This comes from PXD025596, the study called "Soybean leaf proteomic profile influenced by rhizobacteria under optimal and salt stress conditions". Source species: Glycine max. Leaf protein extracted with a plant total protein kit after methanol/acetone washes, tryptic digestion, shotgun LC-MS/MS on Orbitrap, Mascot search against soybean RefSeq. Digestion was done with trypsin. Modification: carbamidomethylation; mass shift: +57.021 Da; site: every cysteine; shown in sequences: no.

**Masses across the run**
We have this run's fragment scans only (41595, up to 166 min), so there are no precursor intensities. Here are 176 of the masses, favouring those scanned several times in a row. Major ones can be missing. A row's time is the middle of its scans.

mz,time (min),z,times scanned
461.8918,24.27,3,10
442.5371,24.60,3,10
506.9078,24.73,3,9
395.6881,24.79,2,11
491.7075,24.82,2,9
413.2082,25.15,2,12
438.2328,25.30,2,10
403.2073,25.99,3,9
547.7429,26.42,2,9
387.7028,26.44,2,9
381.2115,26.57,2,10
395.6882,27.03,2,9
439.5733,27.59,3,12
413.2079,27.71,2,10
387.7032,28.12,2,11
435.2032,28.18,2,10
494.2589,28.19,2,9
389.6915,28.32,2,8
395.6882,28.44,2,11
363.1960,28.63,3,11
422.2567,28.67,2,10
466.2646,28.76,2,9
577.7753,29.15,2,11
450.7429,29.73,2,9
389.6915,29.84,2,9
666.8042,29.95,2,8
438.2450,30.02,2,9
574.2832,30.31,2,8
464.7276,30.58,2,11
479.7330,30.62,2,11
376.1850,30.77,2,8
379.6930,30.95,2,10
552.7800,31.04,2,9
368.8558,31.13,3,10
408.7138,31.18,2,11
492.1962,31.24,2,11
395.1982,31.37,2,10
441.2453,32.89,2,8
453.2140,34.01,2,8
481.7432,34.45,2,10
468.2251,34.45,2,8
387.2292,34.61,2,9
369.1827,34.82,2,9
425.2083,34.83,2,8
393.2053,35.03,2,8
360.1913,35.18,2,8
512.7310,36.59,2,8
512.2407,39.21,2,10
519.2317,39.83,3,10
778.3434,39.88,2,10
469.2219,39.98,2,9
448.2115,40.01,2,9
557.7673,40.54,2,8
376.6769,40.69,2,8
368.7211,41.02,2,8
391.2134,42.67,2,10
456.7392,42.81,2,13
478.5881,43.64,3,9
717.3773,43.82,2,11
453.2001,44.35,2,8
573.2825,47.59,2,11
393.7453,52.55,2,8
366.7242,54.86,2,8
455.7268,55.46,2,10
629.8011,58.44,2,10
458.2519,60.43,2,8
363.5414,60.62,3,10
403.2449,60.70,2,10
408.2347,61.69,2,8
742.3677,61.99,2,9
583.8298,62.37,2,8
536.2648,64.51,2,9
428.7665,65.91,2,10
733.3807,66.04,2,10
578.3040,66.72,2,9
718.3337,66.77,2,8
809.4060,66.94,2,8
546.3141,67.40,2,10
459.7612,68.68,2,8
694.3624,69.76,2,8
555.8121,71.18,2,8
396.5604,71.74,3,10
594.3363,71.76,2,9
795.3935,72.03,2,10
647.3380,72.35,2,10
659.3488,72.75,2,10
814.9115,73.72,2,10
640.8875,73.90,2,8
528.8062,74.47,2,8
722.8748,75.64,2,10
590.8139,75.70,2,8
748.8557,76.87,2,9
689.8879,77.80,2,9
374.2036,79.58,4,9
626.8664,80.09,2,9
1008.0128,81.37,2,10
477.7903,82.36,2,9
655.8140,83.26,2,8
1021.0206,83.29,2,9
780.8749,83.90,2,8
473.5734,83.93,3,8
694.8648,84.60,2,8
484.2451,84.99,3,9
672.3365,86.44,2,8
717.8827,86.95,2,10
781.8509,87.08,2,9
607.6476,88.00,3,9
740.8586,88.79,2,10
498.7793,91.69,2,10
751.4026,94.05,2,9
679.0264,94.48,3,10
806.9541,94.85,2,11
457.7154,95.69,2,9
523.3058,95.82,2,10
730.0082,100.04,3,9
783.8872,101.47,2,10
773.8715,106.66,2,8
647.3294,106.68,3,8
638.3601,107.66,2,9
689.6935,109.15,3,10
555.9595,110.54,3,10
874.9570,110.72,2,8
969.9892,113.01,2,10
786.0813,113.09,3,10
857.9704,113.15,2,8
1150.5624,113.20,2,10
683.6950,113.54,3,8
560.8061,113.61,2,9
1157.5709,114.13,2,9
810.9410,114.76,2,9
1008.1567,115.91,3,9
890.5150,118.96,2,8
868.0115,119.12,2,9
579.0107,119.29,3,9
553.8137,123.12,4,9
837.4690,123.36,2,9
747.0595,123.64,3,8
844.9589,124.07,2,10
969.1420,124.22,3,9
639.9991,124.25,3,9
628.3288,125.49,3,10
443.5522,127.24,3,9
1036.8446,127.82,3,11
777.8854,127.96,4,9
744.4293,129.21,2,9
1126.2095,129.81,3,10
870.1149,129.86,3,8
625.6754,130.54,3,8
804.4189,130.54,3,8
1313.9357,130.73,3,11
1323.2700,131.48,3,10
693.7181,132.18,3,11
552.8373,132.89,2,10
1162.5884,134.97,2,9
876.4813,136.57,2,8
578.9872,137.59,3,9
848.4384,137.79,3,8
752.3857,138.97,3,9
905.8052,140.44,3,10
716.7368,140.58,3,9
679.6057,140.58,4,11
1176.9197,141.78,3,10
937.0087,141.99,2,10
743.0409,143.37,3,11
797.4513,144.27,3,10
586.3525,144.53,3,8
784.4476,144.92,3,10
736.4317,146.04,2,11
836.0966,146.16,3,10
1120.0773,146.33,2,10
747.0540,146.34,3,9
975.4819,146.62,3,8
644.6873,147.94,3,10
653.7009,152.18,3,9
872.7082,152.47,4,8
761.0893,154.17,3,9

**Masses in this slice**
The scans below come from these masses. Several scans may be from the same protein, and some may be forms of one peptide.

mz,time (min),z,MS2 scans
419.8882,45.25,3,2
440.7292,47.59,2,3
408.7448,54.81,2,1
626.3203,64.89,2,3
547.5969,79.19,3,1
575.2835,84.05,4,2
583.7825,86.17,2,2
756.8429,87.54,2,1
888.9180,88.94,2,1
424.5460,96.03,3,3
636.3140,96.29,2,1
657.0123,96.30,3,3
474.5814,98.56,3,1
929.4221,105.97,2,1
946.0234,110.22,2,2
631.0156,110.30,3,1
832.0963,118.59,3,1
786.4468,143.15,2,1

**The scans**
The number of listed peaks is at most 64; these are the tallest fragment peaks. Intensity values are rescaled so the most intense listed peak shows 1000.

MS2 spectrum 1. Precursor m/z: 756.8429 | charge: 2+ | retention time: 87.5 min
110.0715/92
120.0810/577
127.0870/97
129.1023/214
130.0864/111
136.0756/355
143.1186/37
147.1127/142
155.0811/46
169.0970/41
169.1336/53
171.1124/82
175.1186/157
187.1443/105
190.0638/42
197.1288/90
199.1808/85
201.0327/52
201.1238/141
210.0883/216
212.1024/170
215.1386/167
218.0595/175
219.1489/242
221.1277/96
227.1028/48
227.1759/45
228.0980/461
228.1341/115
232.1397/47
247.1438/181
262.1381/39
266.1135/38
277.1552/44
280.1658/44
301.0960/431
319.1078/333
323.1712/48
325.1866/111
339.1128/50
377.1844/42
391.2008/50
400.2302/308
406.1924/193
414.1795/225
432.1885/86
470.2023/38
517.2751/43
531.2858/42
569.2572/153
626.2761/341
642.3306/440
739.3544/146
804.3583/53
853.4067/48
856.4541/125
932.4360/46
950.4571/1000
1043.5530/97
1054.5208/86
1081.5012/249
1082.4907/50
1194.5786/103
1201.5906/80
Interpretation: GCTLMPNIGYGSDK 99%
Source protein: Uncharacterized protein (LOC100499946, I1KSB8)
Peaks accounted for: 950.46: y9 | 301.10: b3-H2O | 136.08: Y immonium | 626.28: y6 | 319.11: b3 | 1081.50: y10 | 414.18: b4-H2O | 129.10: y1-H2O | 406.19: y4 | 218.06: b2 | 212.10: internal PN | 215.14: internal TL | 569.26: y5 | 739.35: y7 | 147.11: y1 | 228.13: internal NI | 325.19: internal PNI | 130.09: y1-NH3 | 187.14: internal TL-CO | 1194.58: y11 | 197.13: internal TL-H2O | 432.19: b4 | 171.11: internal IG | 853.41: y8 | 932.44: y9-H2O | 190.06: a2 | 262.14: y2 | 143.12: internal IG-CO

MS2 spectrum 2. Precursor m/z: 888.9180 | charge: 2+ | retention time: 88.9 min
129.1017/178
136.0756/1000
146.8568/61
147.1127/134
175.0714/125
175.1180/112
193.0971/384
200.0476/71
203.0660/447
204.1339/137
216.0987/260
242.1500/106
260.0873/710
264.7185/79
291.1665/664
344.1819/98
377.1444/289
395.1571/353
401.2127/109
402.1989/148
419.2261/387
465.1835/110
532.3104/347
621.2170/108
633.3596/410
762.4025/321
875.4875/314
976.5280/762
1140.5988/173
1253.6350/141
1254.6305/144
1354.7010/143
Interpretation: SDGYTNYTLETLQSGK 99%
Source protein: starch synthase (LOC100301884, B9VJS7)
Peaks accounted for: 136.08: Y immonium | 976.53: y9 | 260.09: b3 | 291.17: y3 | 203.07: b2 | 633.36: y6 | 419.23: y4 | 532.31: y5 | 762.40: y7 | 875.49: y8 | 216.10: internal TN | 129.10: y1-H2O | 402.20: y4-NH3 | 1254.63: y11 isotope | 1354.70: y12 | 1253.64: y11 | 204.13: y2 | 147.11: y1 | 175.07: a2 | 401.21: y4-H2O | 621.22: b6-NH3 | 242.15: internal LQ | 344.18: internal TLE

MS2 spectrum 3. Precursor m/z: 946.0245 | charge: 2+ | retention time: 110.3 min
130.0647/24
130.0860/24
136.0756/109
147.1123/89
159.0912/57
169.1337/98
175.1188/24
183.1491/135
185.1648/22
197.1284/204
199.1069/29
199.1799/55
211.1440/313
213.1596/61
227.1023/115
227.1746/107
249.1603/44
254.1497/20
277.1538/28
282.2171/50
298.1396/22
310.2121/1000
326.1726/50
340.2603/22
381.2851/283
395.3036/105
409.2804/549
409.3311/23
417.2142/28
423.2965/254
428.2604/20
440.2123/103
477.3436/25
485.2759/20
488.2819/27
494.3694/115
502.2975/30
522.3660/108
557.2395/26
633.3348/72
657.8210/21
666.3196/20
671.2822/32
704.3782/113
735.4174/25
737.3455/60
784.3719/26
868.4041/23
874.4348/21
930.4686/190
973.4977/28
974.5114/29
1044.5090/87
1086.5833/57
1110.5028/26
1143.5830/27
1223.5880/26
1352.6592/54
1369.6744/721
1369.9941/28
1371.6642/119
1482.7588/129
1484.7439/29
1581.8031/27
Interpretation: VPLVIPEVNPEAMQNIK 99%
Source protein: aspartate-semialdehyde dehydrogenase (LOC100793061, I1K5I3)
Peaks accounted for: 310.21: b3 | 1369.67: y12 | 409.28: b4 | 211.14: internal PL | 381.29: a4 | 423.30: internal PLVI | 197.13: b2 | 930.47: y8 | 183.15: internal PL-CO | 1482.76: y13 | 494.37: a5 | 227.10: internal PE | 704.38: y6 | 522.37: b5 | 440.21: internal PEVN | 169.13: a2 | 147.11: y1 | 1044.51: y9 | 633.33: y5 | 213.16: internal LV | 1352.66: y12-NH3 | 282.22: a3 | 326.17: internal PEV | 671.28: internal PEAMQN | 502.30: y4 | 199.11: internal PE-CO | 1143.58: y10 | 557.24: internal PEAMQ | 130.09: y1-NH3 | 298.14: internal PEA | 185.16: internal LV-CO | 485.28: y4-NH3

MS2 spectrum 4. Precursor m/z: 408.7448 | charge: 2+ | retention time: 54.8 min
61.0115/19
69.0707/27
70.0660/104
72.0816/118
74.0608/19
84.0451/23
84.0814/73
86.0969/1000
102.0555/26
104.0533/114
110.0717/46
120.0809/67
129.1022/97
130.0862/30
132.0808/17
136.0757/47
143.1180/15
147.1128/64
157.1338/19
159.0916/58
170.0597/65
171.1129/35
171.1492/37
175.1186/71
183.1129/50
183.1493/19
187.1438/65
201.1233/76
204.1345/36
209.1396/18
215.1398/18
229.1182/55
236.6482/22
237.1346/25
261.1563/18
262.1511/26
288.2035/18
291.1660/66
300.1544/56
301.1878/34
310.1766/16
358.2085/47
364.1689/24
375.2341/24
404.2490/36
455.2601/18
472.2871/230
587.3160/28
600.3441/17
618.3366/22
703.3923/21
Interpretation: IGEIISGK 99%
Source protein: phosphoribosylformylglycinamidine cyclo-ligase (LOC100817607, I1KNV7)
Peaks accounted for: 86.10: L/I immonium | 129.10: y1-H2O | 201.12: internal IS | 84.08: K-NH3 immonium | 291.17: y3 | 147.11: y1 | 300.15: b3 | 183.11: internal IS-H2O | 404.25: y4 | 204.13: y2 | 171.11: b2 | 130.09: y1-NH3 | 102.06: E immonium | 84.05: E-H2O immonium | 703.39: y7 | 143.12: a2

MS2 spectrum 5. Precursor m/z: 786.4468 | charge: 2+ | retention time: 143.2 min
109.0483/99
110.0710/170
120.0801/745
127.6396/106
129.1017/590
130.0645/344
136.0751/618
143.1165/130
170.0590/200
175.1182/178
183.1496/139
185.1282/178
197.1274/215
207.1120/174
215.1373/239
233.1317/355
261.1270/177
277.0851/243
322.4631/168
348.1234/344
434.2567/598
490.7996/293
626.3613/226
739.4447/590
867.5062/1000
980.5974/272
Interpretation: KGAALNAIQIAEM(+15.99)LL 90%
Source protein: aspartate-semialdehyde dehydrogenase (LOC100793061, I1K5I3)
Peaks accounted for: 867.51: b9 | 434.26: b9^2 | 739.44: b8 | 348.12: internal AEM(+15.99) | 490.80: b10^2 | 980.60: b10 | 626.36: b7

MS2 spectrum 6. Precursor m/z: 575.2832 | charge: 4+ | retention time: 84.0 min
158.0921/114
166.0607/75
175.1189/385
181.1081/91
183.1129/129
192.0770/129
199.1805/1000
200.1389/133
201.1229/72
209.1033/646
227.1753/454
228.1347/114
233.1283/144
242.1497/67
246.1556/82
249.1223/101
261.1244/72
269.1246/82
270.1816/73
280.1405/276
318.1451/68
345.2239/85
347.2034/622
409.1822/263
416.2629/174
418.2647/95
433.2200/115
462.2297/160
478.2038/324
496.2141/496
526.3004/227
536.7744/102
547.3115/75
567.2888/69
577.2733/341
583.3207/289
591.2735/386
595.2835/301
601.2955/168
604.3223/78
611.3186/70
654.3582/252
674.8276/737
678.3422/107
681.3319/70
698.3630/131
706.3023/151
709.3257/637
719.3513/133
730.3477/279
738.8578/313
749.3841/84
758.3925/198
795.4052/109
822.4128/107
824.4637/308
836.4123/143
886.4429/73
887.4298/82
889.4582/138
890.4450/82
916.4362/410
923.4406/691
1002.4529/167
Interpretation: AHAESVNLQFERPLDEDTAR 99%
Source protein: aspartate-semialdehyde dehydrogenase (LOC100793061, I1K5I3)
Peaks accounted for: 674.83: y11^2 | 209.10: b2 | 709.33: b7 | 347.20: y3 | 496.21: b5 | 916.44: y8 | 591.27: y5 | 175.12: y1 | 577.27: b6-H2O | 478.20: b5-H2O | 738.86: y12^2 | 595.28: b6 | 730.35: y12-NH3^2 | 280.14: b3 | 409.18: b4 | 601.30: y10^2 | 462.23: y4 | 706.30: y6 | 200.14: internal NL-CO | 433.22: internal FER | 158.09: y1-NH3 | 228.13: internal NL | 795.41: y13^2 | 822.41: b8 | 536.77: y9^2 | 181.11: a2 | 246.16: y2 | 681.33: a7 | 567.29: a6 | 242.15: internal LQ
Probably co-isolated: LISSAMESLAK (2+, m/z 575.31): 227.18: b2 | 418.26: y4 | 547.31: y5 | 749.38: y7 | 836.41: y8

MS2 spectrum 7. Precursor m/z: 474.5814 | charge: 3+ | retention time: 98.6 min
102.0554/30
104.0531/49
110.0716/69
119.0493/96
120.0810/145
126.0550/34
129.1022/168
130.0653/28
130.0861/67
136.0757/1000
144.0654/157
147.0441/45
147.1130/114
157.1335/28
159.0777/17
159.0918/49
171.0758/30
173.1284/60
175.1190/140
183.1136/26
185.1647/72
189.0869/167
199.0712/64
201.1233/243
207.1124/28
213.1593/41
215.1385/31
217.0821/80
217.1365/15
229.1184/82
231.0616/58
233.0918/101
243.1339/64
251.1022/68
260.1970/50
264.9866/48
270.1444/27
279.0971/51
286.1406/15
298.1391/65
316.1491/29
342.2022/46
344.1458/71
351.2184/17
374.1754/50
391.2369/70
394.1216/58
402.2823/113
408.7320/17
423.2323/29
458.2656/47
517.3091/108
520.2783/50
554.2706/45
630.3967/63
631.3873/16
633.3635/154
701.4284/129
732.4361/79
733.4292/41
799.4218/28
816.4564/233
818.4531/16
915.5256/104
Interpretation: YDDLVDAIDKVR 99%
Source protein: Thioredoxin domain-containing protein (LOC100306555, C6SZV5)
Peaks accounted for: 136.08: Y immonium | 201.12: internal DL-CO | 816.46: y7 | 175.12: y1 | 701.43: y6 | 402.28: y3 | 517.31: y4 | 915.53: y8 | 229.12: internal DL | 185.16: internal LV-CO | 344.15: internal DDL | 251.10: a2 | 630.40: y5 | 231.06: internal DD | 394.12: b3 | 279.10: b2 | 458.27: y8^2 | 213.16: internal LV | 351.22: y6^2 | 408.73: y7^2 | 286.14: internal VDA

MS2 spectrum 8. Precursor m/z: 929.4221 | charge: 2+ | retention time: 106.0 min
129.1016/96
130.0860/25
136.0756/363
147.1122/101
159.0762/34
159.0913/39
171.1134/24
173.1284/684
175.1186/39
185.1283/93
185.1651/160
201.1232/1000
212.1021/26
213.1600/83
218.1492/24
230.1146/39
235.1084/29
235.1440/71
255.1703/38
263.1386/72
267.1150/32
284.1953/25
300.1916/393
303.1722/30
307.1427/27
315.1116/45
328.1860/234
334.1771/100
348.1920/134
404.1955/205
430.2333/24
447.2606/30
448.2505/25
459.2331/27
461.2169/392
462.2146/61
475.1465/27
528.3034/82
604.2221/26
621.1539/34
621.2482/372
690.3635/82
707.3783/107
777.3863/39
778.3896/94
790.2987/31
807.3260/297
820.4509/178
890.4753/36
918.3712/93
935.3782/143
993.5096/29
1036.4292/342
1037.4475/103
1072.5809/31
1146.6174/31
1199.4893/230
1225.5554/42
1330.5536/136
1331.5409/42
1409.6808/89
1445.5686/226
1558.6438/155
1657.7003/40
Interpretation: TVVLDMYTQWCGPCK 99%
Source protein: Thioredoxin domain-containing protein (LOC100306555, C6SZV5)
Peaks accounted for: 201.12: b2 | 173.13: a2 | 300.19: b3 | 461.22: y4 | 621.25: y5 | 136.08: Y immonium | 1036.43: y8 | 807.33: y6 | 328.19: internal VLD | 1199.49: y9 | 1445.57: y11 | 404.20: y3 | 185.17: internal VL-CO | 1558.64: y12 | 935.38: y7 | 147.11: y1 | 129.10: y1-H2O | 213.16: internal VL | 528.30: b5 | 315.11: internal CGP | 1657.70: y13 | 159.09: W immonium | 230.11: internal TQ | 790.30: y6-NH3 | 307.14: y2 | 604.22: y5-NH3 | 212.10: internal TQ-H2O | 130.09: y1-NH3
Probably co-isolated: LAYVALDYEQELETAK (2+, m/z 928.47): 185.13: b2 | 218.15: y2 | 348.19: b3 | 447.26: b4 | 690.36: y6 | 1225.56: y10 | 1409.68: y12

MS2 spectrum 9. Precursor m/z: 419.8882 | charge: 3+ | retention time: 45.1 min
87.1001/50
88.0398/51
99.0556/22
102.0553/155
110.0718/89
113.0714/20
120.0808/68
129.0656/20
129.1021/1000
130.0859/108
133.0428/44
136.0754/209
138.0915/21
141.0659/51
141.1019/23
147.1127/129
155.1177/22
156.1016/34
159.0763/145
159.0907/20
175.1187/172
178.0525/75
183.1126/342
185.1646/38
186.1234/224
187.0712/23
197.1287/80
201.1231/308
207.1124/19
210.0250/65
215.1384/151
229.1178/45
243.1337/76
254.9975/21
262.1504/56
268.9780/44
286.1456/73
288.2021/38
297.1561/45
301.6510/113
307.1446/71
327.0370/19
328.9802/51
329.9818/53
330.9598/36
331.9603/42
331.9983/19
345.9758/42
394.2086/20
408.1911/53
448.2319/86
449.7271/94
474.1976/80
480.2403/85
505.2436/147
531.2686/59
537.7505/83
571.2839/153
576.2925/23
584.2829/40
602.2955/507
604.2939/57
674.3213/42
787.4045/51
Interpretation: EVLEGKPPTCK 99%
Source protein: aspartate-semialdehyde dehydrogenase (LOC100793061, I1K5I3)
Peaks accounted for: 129.10: y1-H2O | 602.30: y5 | 201.12: a2 | 102.06: a1 | 505.24: y4 | 147.11: y1 | 301.65: y5^2 | 130.09: y1-NH3 | 449.73: y8-H2O^2 | 307.14: y2 | 408.19: y3 | 787.40: y7 | 229.12: b2 | 133.04: C(cam) immonium | 584.28: y5-H2O | 394.21: y7^2

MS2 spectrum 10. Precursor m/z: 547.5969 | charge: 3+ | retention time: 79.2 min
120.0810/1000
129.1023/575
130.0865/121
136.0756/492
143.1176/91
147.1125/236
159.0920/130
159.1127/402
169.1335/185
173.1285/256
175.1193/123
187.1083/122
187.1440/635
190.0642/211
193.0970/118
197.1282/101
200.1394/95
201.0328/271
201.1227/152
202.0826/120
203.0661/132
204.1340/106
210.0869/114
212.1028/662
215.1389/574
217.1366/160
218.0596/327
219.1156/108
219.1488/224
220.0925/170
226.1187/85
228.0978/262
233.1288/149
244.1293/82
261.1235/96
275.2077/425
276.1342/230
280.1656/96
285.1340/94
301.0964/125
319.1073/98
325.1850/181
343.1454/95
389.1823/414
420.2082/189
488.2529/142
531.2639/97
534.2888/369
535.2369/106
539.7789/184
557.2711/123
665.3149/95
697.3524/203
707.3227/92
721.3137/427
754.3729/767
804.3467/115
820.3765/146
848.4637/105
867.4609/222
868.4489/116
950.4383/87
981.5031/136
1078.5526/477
Relative to scan 1, the neutral mass is about 128.10 Da heavier. The peaks in common include scan 1's b2, b3 and y1. Shifted by that mass: scan 1's y4 to 534.29 (y5 here), y5 to 697.35 (y6 here), y6 to 754.37 (y7 here), y7 to 867.46 (y8 here), y8 to 981.50 (y9 here).
Interpretation: GCTLMPNIGYGSDKK 99%
Source protein: Uncharacterized protein (LOC100499946, I1KSB8)
Peaks accounted for: 754.37: y7 | 129.10: y1-H2O | 136.08: Y immonium | 1078.55: y10 | 275.21: y2 | 534.29: y5 | 218.06: b2 | 147.11: y1 | 867.46: y8 | 190.06: a2 | 697.35: y6 | 539.78: y10^2 | 325.19: internal PNI | 981.50: y9 | 301.10: b3-H2O | 187.11: y3-NH3^2 | 130.09: y1-NH3 | 319.11: b3 | 531.26: y10-NH3^2 | 343.15: internal MPN

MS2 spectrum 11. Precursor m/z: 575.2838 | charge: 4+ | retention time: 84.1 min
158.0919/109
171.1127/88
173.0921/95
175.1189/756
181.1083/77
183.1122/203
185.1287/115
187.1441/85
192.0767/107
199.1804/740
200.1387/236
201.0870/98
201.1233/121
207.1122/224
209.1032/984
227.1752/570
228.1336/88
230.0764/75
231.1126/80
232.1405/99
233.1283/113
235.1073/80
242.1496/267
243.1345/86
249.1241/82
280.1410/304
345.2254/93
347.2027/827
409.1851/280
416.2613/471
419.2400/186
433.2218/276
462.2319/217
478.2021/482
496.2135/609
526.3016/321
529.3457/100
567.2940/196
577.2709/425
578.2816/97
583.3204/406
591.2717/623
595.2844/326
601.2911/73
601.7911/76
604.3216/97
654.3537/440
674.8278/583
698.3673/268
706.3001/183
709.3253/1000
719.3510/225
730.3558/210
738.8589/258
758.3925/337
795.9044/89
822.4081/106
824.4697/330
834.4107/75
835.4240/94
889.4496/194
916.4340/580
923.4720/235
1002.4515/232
Same precursor as scan 6 and at about the same time. The peaks in common include that scan's y3, y4, y5, y6, y8, y10^2, y11^2 and y12^2.
Interpretation: AHAESVNLQFERPLDEDTAR 99%
Source protein: aspartate-semialdehyde dehydrogenase (LOC100793061, I1K5I3)
Peaks accounted for: 709.33: b7 | 209.10: b2 | 347.20: y3 | 175.12: y1 | 591.27: y5 | 496.21: b5 | 674.83: y11^2 | 916.43: y8 | 478.20: b5-H2O | 577.27: b6-H2O | 595.28: b6 | 280.14: b3 | 409.19: b4 | 433.22: internal FER | 242.15: internal LQ | 738.86: y12^2 | 200.14: internal NL-CO | 462.23: y4 | 730.36: y12-NH3^2 | 706.30: y6 | 158.09: y1-NH3 | 822.41: b8 | 201.09: internal AE | 173.09: internal TA | 228.13: internal NL | 181.11: a2 | 601.79: y10^2 isotope | 601.29: y10^2

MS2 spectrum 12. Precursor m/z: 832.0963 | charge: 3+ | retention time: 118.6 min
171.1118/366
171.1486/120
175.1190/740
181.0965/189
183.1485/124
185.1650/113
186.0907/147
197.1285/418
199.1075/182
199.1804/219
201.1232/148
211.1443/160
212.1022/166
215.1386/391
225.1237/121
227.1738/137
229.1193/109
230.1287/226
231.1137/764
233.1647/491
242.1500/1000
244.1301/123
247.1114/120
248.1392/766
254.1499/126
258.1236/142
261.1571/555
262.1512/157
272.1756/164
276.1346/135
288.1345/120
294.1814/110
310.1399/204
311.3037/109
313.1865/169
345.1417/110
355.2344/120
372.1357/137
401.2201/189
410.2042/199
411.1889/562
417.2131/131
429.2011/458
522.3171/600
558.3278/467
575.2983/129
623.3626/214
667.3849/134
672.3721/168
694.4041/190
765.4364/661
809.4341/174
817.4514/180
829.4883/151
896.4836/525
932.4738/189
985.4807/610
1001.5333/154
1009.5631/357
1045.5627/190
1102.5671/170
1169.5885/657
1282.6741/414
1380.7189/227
Interpretation: GALIANPNCSTIICLMAATPLHR 99%
Source protein: aspartate-semialdehyde dehydrogenase (LOC100793061, I1K5I3)
Peaks accounted for: 242.15: b3 | 175.12: y1 | 765.44: y7 | 1169.59: y10 | 522.32: y4 | 896.48: y8 | 1282.67: y11 | 1009.56: y9 | 623.36: y5 | 694.40: y6 | 372.14: internal PNC | 244.13: internal AAT | 355.23: b4

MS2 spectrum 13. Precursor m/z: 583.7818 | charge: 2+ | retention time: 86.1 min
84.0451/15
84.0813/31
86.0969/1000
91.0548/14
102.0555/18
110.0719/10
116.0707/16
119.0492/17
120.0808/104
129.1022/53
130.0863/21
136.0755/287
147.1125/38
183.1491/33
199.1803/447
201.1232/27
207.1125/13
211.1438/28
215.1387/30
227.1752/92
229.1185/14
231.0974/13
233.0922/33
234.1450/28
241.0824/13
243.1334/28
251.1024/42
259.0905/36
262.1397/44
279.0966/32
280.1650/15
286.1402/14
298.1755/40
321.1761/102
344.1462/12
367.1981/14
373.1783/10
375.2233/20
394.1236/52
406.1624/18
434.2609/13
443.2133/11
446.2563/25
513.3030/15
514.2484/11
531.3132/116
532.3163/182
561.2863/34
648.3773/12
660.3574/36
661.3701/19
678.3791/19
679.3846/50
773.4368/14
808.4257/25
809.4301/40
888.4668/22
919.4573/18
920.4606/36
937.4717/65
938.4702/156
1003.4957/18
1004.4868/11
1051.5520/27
Compared with scan 7, the neutral mass is about 255.17 Da lighter. The peaks in common include that scan's b2 and b3. Shifted by that mass: that scan's y3 to 147.11 (y1 here), y4 to 262.14 (y2 here), y5 to 375.22 (y3 here), y6 to 446.26 (y4 here), y7 to 561.29 (y5 here).
Interpretation: YDDLVDAIDK 99%
Source protein: Thioredoxin domain-containing protein (LOC100306555, C6SZV5)
Peaks accounted for: 86.10: L/I immonium | 136.08: Y immonium | 129.10: y1-H2O | 394.12: b3 | 262.14: y2 | 251.10: a2 | 147.11: y1 | 660.36: y6 | 561.29: y5 | 279.10: b2 | 84.08: K-NH3 immonium | 201.12: internal DL-CO | 446.26: y4 | 888.47: y8 | 130.09: y1-NH3 | 375.22: y3 | 1003.50: y9 | 286.14: internal VDA | 229.12: internal DL | 773.44: y7 | 344.15: internal DDL | 443.21: internal DDLV

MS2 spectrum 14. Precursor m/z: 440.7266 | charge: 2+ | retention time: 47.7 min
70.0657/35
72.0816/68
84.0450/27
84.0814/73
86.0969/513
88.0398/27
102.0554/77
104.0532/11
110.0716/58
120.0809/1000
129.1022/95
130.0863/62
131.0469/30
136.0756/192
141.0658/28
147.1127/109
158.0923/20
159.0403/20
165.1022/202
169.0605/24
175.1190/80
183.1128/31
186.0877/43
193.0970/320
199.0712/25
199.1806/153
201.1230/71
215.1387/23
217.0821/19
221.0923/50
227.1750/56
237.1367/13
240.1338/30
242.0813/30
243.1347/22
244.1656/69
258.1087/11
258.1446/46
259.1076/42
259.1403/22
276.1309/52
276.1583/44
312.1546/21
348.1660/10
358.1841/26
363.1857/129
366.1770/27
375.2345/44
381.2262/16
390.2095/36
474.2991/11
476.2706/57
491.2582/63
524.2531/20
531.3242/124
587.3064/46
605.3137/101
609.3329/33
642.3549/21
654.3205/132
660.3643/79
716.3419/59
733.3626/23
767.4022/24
Interpretation: FQELSEK 90%
Source protein: Thioredoxin domain-containing protein (LOC100306555, C6SZV5)
Peaks accounted for: 120.08: F immonium | 86.10: L/I immonium | 363.19: y3 | 147.11: y1 | 605.31: y5 | 129.10: y1-H2O | 102.06: E immonium | 84.08: K-NH3 immonium | 201.12: internal LS | 130.09: y1-NH3 | 716.34: y6-NH3 | 476.27: y4 | 276.13: b2 | 587.31: y5-H2O | 258.14: y2-H2O | 276.16: y2 | 259.11: b2-NH3 | 183.11: internal LS-H2O | 84.05: E-H2O immonium | 358.18: y6-H2O^2 | 199.07: internal SE-H2O | 215.14: internal EL-CO | 733.36: y6 | 243.13: internal EL | 217.08: internal SE | 258.11: internal QE
Probably co-isolated: GYEGVVTR (2+, m/z 440.73): 175.12: y1 | 221.09: b2 | 375.23: y3 | 474.30: y4 | 531.32: y5 | 660.36: y6

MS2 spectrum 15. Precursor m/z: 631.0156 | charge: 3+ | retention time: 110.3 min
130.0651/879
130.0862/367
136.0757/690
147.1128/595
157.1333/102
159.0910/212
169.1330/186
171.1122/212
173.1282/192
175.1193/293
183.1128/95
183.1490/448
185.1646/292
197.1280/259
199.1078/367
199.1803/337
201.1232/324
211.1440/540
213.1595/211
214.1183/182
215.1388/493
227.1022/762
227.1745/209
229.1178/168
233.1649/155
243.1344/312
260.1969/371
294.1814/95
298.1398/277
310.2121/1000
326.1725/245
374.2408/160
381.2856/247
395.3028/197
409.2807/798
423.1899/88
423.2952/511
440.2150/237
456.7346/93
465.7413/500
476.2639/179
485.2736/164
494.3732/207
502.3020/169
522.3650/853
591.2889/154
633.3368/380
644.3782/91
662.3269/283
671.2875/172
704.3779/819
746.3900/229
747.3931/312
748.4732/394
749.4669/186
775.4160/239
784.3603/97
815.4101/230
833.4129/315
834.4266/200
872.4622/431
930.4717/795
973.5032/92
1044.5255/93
The same neutral mass as scan 3, in a different charge state and at about the same time. Recurring here: that scan's b4, b5, y1, y4, y5, y6, y8 and y9.
Interpretation: VPLVIPEVNPEAMQNIK 99%
Source protein: aspartate-semialdehyde dehydrogenase (LOC100793061, I1K5I3)
Peaks accounted for: 310.21: b3 | 522.37: b5 | 704.38: y6 | 409.28: b4 | 930.47: y8 | 227.10: internal PE | 147.11: y1 | 211.14: internal PL | 423.30: internal PLVI | 465.74: y8^2 | 183.15: internal PL-CO | 748.47: b7 | 633.34: y5 | 260.20: y2 | 130.09: y1-NH3 | 199.11: internal PE-CO | 201.12: internal EV-CO | 833.41: y7 | 185.16: internal LV-CO | 298.14: internal PEA | 197.13: b2 | 381.29: a4 | 326.17: internal PEV | 440.22: internal PEVN | 815.41: y7-H2O | 213.16: internal LV | 494.37: a5 | 169.13: a2 | 214.12: internal VN | 502.30: y4 | 229.12: internal EV | 485.27: y4-NH3 | 374.24: y3 | 456.73: y8-H2O^2 | 1044.53: y9

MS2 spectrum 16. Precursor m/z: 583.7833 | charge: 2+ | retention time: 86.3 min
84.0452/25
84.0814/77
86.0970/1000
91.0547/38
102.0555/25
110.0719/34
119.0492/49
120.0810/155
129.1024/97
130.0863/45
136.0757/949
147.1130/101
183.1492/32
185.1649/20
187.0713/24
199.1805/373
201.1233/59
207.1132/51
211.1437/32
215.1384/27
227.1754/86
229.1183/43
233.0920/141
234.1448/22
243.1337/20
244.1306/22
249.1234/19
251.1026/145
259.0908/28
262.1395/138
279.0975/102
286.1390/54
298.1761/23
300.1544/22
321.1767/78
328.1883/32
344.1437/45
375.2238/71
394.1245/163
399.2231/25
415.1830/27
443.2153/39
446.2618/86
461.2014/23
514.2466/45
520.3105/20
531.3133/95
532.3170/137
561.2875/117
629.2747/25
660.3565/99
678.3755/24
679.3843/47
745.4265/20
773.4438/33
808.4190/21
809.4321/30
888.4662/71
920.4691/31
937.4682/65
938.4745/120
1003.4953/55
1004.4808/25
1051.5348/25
Same precursor as scan 13 and at about the same time. Recurring here: scan 13's y2, y3, y4, y5, y6, y7, y8 and y9.
Interpretation: YDDLVDAIDK 99%
Source protein: Thioredoxin domain-containing protein (LOC100306555, C6SZV5)
Peaks accounted for: 86.10: L/I immonium | 136.08: Y immonium | 394.12: b3 | 251.10: a2 | 262.14: y2 | 561.29: y5 | 279.10: b2 | 147.11: y1 | 660.36: y6 | 129.10: y1-H2O | 446.26: y4 | 84.08: K-NH3 immonium | 375.22: y3 | 888.47: y8 | 201.12: internal DL-CO | 1003.50: y9 | 286.14: internal VDA | 130.09: y1-NH3 | 344.14: internal DDL | 229.12: internal DL | 443.22: internal DDLV | 773.44: y7 | 328.19: internal DLV | 415.18: internal DAID | 399.22: internal LVDA | 187.07: internal DA | 244.13: y2-H2O | 300.15: internal DAI

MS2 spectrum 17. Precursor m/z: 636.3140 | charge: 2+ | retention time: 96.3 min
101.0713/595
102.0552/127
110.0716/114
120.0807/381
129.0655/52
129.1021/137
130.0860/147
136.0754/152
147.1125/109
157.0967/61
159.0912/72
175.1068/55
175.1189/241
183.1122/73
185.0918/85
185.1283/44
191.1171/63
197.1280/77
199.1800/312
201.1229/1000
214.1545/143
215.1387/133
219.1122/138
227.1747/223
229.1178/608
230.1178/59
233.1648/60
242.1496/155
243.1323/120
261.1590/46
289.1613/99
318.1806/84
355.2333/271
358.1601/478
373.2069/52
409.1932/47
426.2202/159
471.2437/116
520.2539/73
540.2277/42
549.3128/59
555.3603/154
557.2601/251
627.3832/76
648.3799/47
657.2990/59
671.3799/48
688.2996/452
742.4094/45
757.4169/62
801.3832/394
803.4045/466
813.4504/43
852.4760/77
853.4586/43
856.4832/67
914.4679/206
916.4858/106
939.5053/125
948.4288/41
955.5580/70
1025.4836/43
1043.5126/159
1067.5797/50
Interpretation: DLELLMMHNR 99%
Source protein: Uncharacterized protein (LOC100499946, I1KSB8)
Peaks accounted for: 201.12: a2 | 229.12: b2 | 358.16: b3 | 688.30: y5 | 801.38: y6 | 557.26: y4 | 175.12: y1 | 914.47: y7 | 1043.51: y8 | 426.22: y3 | 215.14: internal LE-CO | 102.06: E immonium | 243.13: internal LE | 471.24: b4 | 110.07: H immonium | 289.16: y2 | 409.19: y3-NH3
Probably co-isolated: LLQLPSVCNVK (2+, m/z 635.86): 147.11: y1 | 227.17: b2 | 355.23: b3 | 520.25: y4 | 803.40: y7 | 916.49: y8

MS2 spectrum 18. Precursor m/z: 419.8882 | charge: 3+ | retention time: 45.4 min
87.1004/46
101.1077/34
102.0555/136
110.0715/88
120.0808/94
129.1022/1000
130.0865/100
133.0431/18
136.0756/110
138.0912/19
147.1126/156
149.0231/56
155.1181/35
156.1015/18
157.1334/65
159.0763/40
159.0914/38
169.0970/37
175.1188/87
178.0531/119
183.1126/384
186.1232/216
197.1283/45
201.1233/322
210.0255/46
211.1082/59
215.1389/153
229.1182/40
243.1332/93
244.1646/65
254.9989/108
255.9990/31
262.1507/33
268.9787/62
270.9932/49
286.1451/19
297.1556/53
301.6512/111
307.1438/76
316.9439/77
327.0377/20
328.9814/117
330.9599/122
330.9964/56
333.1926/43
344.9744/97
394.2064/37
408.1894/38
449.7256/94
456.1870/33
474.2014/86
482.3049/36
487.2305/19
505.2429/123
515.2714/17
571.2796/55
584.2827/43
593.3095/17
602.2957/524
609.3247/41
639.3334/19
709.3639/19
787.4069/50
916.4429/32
The same precursor as scan 9 and at about the same time. The peaks in common include that scan's y1, y2, y3, y4, y5, y5^2, y7 and y7^2.
Interpretation: EVLEGKPPTCK 99%
Source protein: aspartate-semialdehyde dehydrogenase (LOC100793061, I1K5I3)
Peaks accounted for: 129.10: y1-H2O | 602.30: y5 | 201.12: a2 | 147.11: y1 | 102.06: a1 | 505.24: y4 | 301.65: y5^2 | 130.09: y1-NH3 | 449.73: y8-H2O^2 | 307.14: y2 | 211.11: b2-H2O | 787.41: y7 | 584.28: y5-H2O | 229.12: b2 | 408.19: y3 | 394.21: y7^2 | 101.11: K immonium | 456.19: internal PPTC | 916.44: y8 | 487.23: y4-H2O | 639.33: b6-NH3 | 133.04: C(cam) immonium | 515.27: y9^2

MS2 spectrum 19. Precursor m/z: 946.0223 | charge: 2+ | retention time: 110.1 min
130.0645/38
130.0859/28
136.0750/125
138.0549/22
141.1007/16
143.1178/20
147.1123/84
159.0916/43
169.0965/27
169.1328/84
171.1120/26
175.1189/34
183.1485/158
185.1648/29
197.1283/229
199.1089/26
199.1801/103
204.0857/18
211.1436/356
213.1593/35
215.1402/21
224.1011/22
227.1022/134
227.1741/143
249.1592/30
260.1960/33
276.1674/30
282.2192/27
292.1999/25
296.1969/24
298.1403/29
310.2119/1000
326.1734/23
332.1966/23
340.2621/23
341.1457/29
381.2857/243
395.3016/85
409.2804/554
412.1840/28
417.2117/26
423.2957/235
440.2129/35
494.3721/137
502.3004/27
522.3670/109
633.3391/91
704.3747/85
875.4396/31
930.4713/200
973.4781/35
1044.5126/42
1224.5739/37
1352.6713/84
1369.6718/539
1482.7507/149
Same precursor as scan 3 and at about the same time. Recurring here: scan 3's y1, y4, y5, y6, y8, y9, y12 and y13.
Interpretation: VPLVIPEVNPEAMQNIK 99%
Source protein: aspartate-semialdehyde dehydrogenase (LOC100793061, I1K5I3)
Peaks accounted for: 310.21: b3 | 409.28: b4 | 1369.67: y12 | 211.14: internal PL | 381.29: a4 | 423.30: internal PLVI | 197.13: b2 | 930.47: y8 | 183.15: internal PL-CO | 1482.75: y13 | 494.37: a5 | 227.10: internal PE | 522.37: b5 | 633.34: y5 | 704.37: y6 | 147.11: y1 | 169.13: a2 | 1044.51: y9 | 440.21: internal PEVN | 213.16: internal LV | 260.20: y2 | 185.16: internal LV-CO | 298.14: internal PEA | 341.15: internal NPE | 130.09: y1-NH3 | 412.18: internal NPEA | 282.22: a3 | 502.30: y4 | 199.11: internal PE-CO | 292.20: b3-H2O | 326.17: internal PEV

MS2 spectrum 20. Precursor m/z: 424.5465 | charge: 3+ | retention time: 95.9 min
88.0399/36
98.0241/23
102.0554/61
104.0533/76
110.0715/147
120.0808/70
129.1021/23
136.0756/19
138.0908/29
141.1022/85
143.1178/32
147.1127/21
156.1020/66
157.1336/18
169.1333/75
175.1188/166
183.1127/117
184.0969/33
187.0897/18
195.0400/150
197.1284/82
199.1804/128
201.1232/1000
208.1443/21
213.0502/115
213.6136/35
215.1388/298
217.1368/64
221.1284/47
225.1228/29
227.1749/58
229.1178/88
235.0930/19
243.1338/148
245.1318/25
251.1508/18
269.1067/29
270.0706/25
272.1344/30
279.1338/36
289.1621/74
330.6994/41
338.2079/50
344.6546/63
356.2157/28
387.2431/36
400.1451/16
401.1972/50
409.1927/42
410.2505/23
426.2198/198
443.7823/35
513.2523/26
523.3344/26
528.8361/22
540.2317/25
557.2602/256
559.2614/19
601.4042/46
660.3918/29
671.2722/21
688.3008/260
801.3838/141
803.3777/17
The same neutral mass as scan 17, at another charge and at about the same time. Recurring here: scan 17's b2, y1, y2, y3, y4, y5 and y6.
Interpretation: DLELLMMHNR 99%
Source protein: Uncharacterized protein (LOC100499946, I1KSB8)
Peaks accounted for: 201.12: a2 | 215.14: internal LE-CO | 688.30: y5 | 557.26: y4 | 426.22: y3 | 175.12: y1 | 243.13: internal LE | 110.07: H immonium | 801.38: y6 | 199.18: internal LL-CO | 229.12: b2 | 104.05: M immonium | 289.16: y2 | 217.14: internal LM-CO | 344.65: y5^2 | 102.06: E immonium | 227.17: internal LL | 338.21: internal LEL-H2O | 401.20: y6^2 | 409.19: y3-NH3 | 279.13: y4^2 | 88.04: a1 | 213.61: y3^2 | 272.13: y2-NH3 | 225.12: internal LE-H2O | 269.11: internal MH | 356.22: internal LEL | 513.25: y8-H2O^2 | 245.13: internal LM | 540.23: y4-NH3 | 671.27: y5-NH3 | 400.15: internal MMH

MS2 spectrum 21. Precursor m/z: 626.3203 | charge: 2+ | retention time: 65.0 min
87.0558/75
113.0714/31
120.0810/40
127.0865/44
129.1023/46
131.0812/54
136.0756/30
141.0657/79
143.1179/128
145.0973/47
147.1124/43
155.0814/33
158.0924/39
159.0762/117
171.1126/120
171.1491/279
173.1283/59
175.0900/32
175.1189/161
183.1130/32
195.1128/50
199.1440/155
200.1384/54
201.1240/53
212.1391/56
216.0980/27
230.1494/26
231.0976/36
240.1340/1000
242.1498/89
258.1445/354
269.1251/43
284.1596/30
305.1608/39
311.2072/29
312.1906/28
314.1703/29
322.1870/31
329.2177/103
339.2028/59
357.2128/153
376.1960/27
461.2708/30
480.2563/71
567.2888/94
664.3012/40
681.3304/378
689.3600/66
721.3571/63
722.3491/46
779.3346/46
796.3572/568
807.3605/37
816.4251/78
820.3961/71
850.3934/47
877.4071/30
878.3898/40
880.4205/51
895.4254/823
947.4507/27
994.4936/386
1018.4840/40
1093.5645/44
Interpretation: GTVVVDNSSAFR 99%
Source protein: aspartate-semialdehyde dehydrogenase (LOC100793061, I1K5I3)
Peaks accounted for: 240.13: b3-H2O | 895.43: y8 | 796.36: y7 | 994.49: y9 | 681.33: y6 | 258.14: b3 | 171.15: internal VV-CO | 175.12: y1 | 199.14: internal VV | 357.21: b4 | 159.08: b2 | 329.22: a4 | 567.29: y5 | 141.07: b2-H2O | 87.06: N immonium | 480.26: y4 | 339.20: b4-H2O | 173.13: internal TV-CO | 131.08: a2 | 201.12: internal TV | 779.33: y7-NH3 | 1093.56: y10 | 120.08: F immonium | 664.30: y6-NH3 | 158.09: y1-NH3 | 305.16: y2-NH3 | 183.11: internal TV-H2O | 322.19: y2 | 877.41: y8-H2O | 314.17: internal VVD | 376.20: y3-NH3 | 230.15: a3

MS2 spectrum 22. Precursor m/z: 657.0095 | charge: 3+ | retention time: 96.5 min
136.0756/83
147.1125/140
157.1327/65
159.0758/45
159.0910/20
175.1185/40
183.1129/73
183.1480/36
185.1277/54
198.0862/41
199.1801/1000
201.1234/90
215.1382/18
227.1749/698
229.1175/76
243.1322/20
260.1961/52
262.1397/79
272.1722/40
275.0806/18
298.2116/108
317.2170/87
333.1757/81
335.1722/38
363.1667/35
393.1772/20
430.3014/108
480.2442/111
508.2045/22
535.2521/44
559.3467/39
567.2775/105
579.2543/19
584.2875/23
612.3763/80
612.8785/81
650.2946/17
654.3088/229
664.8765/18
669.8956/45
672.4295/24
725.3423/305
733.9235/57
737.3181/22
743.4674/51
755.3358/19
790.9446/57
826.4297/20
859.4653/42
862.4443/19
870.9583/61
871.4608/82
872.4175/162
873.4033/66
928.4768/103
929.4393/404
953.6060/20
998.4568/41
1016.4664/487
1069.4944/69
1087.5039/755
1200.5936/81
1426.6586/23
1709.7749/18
Interpretation: LDCNQDNRPLAIELGIK 99%
Source protein: Thioredoxin domain-containing protein (LOC100306555, C6SZV5)
Peaks accounted for: 147.11: y1 | 430.30: y4 | 928.48: y16^2 | 201.12: a2 | 317.22: y3 | 871.46: y15^2 isotope | 612.88: y11^2 isotope | 612.38: y11^2 | 229.12: b2 | 870.96: y15^2 | 790.94: y14^2 | 733.92: y13^2 | 260.20: y2 | 743.47: y7 | 669.90: y12^2 | 559.35: y5 | 672.43: y6 | 953.61: y9 | 862.44: y15-NH3^2

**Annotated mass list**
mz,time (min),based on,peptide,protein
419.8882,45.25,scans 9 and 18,EVLEGKPPTCK,aspartate-semialdehyde dehydrogenase (I1K5I3)
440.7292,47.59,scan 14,FQELSEK,Thioredoxin domain-containing protein (C6SZV5)
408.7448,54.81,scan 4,IGEIISGK,phosphoribosylformylglycinamidine cyclo-ligase (I1KNV7)
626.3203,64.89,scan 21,GTVVVDNSSAFR,aspartate-semialdehyde dehydrogenase (I1K5I3)
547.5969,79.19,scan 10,GCTLMPNIGYGSDKK,Uncharacterized protein (I1KSB8)
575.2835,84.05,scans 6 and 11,AHAESVNLQFERPLDEDTAR,aspartate-semialdehyde dehydrogenase (I1K5I3)
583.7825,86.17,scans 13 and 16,YDDLVDAIDK,Thioredoxin domain-containing protein (C6SZV5)
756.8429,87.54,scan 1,GCTLMPNIGYGSDK,Uncharacterized protein (I1KSB8)
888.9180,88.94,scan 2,SDGYTNYTLETLQSGK,starch synthase (B9VJS7)
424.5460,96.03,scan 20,DLELLMMHNR,Uncharacterized protein (I1KSB8)
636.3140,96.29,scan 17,DLELLMMHNR,Uncharacterized protein (I1KSB8)
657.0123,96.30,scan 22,LDCNQDNRPLAIELGIK,Thioredoxin domain-containing protein (C6SZV5)
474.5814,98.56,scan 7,YDDLVDAIDKVR,Thioredoxin domain-containing protein (C6SZV5)
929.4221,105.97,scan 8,TVVLDMYTQWCGPCK,Thioredoxin domain-containing protein (C6SZV5)
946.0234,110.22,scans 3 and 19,VPLVIPEVNPEAMQNIK,aspartate-semialdehyde dehydrogenase (I1K5I3)
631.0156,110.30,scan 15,VPLVIPEVNPEAMQNIK,aspartate-semialdehyde dehydrogenase (I1K5I3)
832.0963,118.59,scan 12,GALIANPNCSTIICLMAATPLHR,aspartate-semialdehyde dehydrogenase (I1K5I3)
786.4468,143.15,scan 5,KGAALNAIQIAEM(+15.99)LL,aspartate-semialdehyde dehydrogenase (I1K5I3)

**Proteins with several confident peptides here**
- Scans 1, 10, 17 and 20: 3 peptides of Uncharacterized protein (LOC100499946, I1KSB8). These scans cover residues 49-63 and 82-91 of its 133 residues.
- Scans 3, 5, 6, 9, 11, 12, 15, 18, 19 and 21: 6 peptides of aspartate-semialdehyde dehydrogenase (LOC100793061, I1K5I3). These scans cover residues 125-136, 141-157, 163-185, 217-227, 283-302 and 362-376 of its 376 residues.
- Scans 7, 8, 13, 14, 16 and 22: 5 peptides of Thioredoxin domain-containing protein (LOC100306555, C6SZV5). These scans cover residues 93-107, 113-119, 128-144 and 166-177 of its 179 residues.